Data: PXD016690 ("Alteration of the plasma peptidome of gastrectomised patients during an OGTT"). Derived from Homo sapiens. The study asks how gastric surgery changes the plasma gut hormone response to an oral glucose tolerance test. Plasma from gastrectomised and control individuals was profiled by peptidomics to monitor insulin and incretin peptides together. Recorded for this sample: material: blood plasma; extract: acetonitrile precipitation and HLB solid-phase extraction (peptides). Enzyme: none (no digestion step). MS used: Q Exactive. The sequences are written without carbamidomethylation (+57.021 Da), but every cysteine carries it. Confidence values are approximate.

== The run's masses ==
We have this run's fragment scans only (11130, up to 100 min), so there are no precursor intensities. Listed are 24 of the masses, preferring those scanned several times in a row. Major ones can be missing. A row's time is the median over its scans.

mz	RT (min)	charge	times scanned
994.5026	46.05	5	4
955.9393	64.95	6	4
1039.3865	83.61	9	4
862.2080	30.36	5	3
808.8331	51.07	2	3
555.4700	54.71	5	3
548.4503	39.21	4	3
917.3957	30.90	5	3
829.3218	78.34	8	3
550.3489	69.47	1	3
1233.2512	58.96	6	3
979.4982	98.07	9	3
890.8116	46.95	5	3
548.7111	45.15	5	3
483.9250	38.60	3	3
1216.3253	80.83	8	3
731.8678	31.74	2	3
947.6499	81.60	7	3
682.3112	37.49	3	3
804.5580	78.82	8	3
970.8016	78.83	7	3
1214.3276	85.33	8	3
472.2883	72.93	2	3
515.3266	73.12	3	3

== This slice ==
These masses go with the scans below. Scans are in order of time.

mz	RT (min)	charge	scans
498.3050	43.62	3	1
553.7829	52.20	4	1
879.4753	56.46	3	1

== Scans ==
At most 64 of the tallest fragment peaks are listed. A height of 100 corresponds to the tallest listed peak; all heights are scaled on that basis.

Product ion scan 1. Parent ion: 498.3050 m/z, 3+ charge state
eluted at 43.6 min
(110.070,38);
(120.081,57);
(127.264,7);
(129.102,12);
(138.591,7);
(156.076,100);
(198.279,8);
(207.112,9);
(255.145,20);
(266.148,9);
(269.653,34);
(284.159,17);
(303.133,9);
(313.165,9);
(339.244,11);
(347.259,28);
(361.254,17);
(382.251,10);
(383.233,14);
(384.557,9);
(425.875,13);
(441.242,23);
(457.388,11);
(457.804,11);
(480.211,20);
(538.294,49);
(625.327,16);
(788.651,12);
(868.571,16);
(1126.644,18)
Suggested sequence: KPRLLLFSPSVVH
Chance of being right: 99%
Ion assignments: immonium H (110.070), immonium F (120.081), y1+ (156.076), y2+ (255.145), internal-PSV-H2O (266.148), y5++ (269.653), internal-PSV (284.159), y6++ (313.165), b6++ (361.254), b3+ (382.251), y4+ (441.242), y5+ (538.294), y6+ (625.327), b7+ (868.571)

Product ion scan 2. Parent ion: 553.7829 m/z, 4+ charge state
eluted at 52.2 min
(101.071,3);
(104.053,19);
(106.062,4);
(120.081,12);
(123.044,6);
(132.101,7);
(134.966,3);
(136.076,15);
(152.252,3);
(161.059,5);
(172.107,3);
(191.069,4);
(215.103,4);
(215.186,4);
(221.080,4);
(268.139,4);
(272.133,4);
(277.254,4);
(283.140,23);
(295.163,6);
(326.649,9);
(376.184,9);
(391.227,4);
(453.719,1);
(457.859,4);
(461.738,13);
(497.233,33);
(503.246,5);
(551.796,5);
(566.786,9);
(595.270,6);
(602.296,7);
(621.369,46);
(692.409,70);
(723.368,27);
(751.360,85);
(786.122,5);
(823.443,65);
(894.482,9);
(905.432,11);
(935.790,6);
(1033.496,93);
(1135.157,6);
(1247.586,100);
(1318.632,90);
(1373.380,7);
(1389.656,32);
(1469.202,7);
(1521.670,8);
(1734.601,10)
Suggested sequence: RDWHGVPGQVDAAMAGRIYI
Chance of being right: 99%
Ion assignments: immonium Q (101.071), immonium M (104.053), y1+ (132.101), immonium Y (136.076), internal-VD (215.103), b2+ (272.133), internal-PGQ (283.140), y2+ (295.163), b5++ (326.649), b6++ (376.184), internal-PGQVD (497.233), b10++ (566.786), b4+ (595.270), b17+++ (602.296), y5+ (621.369), y6+ (692.409), a6+ (723.368), b6+ (751.360), y7+ (823.443), y8+ (894.482), b8+ (905.432), b9+ (1033.496), b11+ (1247.586), b12+ (1318.632), b13+ (1389.656)

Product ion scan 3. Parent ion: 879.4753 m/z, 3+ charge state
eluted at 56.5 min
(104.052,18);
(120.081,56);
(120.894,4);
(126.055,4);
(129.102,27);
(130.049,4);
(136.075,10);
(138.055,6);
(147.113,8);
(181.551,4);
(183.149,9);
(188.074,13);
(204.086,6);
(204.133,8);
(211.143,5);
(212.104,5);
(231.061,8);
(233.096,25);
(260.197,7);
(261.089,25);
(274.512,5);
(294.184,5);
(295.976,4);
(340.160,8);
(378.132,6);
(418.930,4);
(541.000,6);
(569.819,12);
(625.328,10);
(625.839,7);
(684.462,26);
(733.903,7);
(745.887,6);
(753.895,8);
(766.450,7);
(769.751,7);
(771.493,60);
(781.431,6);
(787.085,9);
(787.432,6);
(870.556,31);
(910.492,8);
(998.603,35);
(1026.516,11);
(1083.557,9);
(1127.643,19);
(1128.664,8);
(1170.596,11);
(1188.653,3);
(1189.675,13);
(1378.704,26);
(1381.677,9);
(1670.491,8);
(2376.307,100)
Suggested sequence: MEPLGRQLTSGPNQEQVSPLTLLK
Chance of being right: 90%
Ion assignments: immonium M (104.052), y1-H2O+ (129.102), y1+ (147.113), internal-PL-CO (183.149), internal-PL (211.143), internal-PN (212.104), a2+ (233.096), y2+ (260.197), b2+ (261.089), internal-PNQ (340.160), b12-H2O++ (625.328), y6+ (684.462), y13++ (733.903), y14-NH3++ (753.895), y7+ (771.493), y8+ (870.556), y9+ (998.603), b9+ (1026.516), y10+ (1127.643), b11+ (1170.596), y22++ (1188.653), b13+ (1381.677), y22+ (2376.307)

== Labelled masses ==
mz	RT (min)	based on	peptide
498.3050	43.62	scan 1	KPRLLLFSPSVVH
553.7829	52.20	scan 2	RDWHGVPGQVDAAMAGRIYI
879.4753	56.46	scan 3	MEPLGRQLTSGPNQEQVSPLTLLK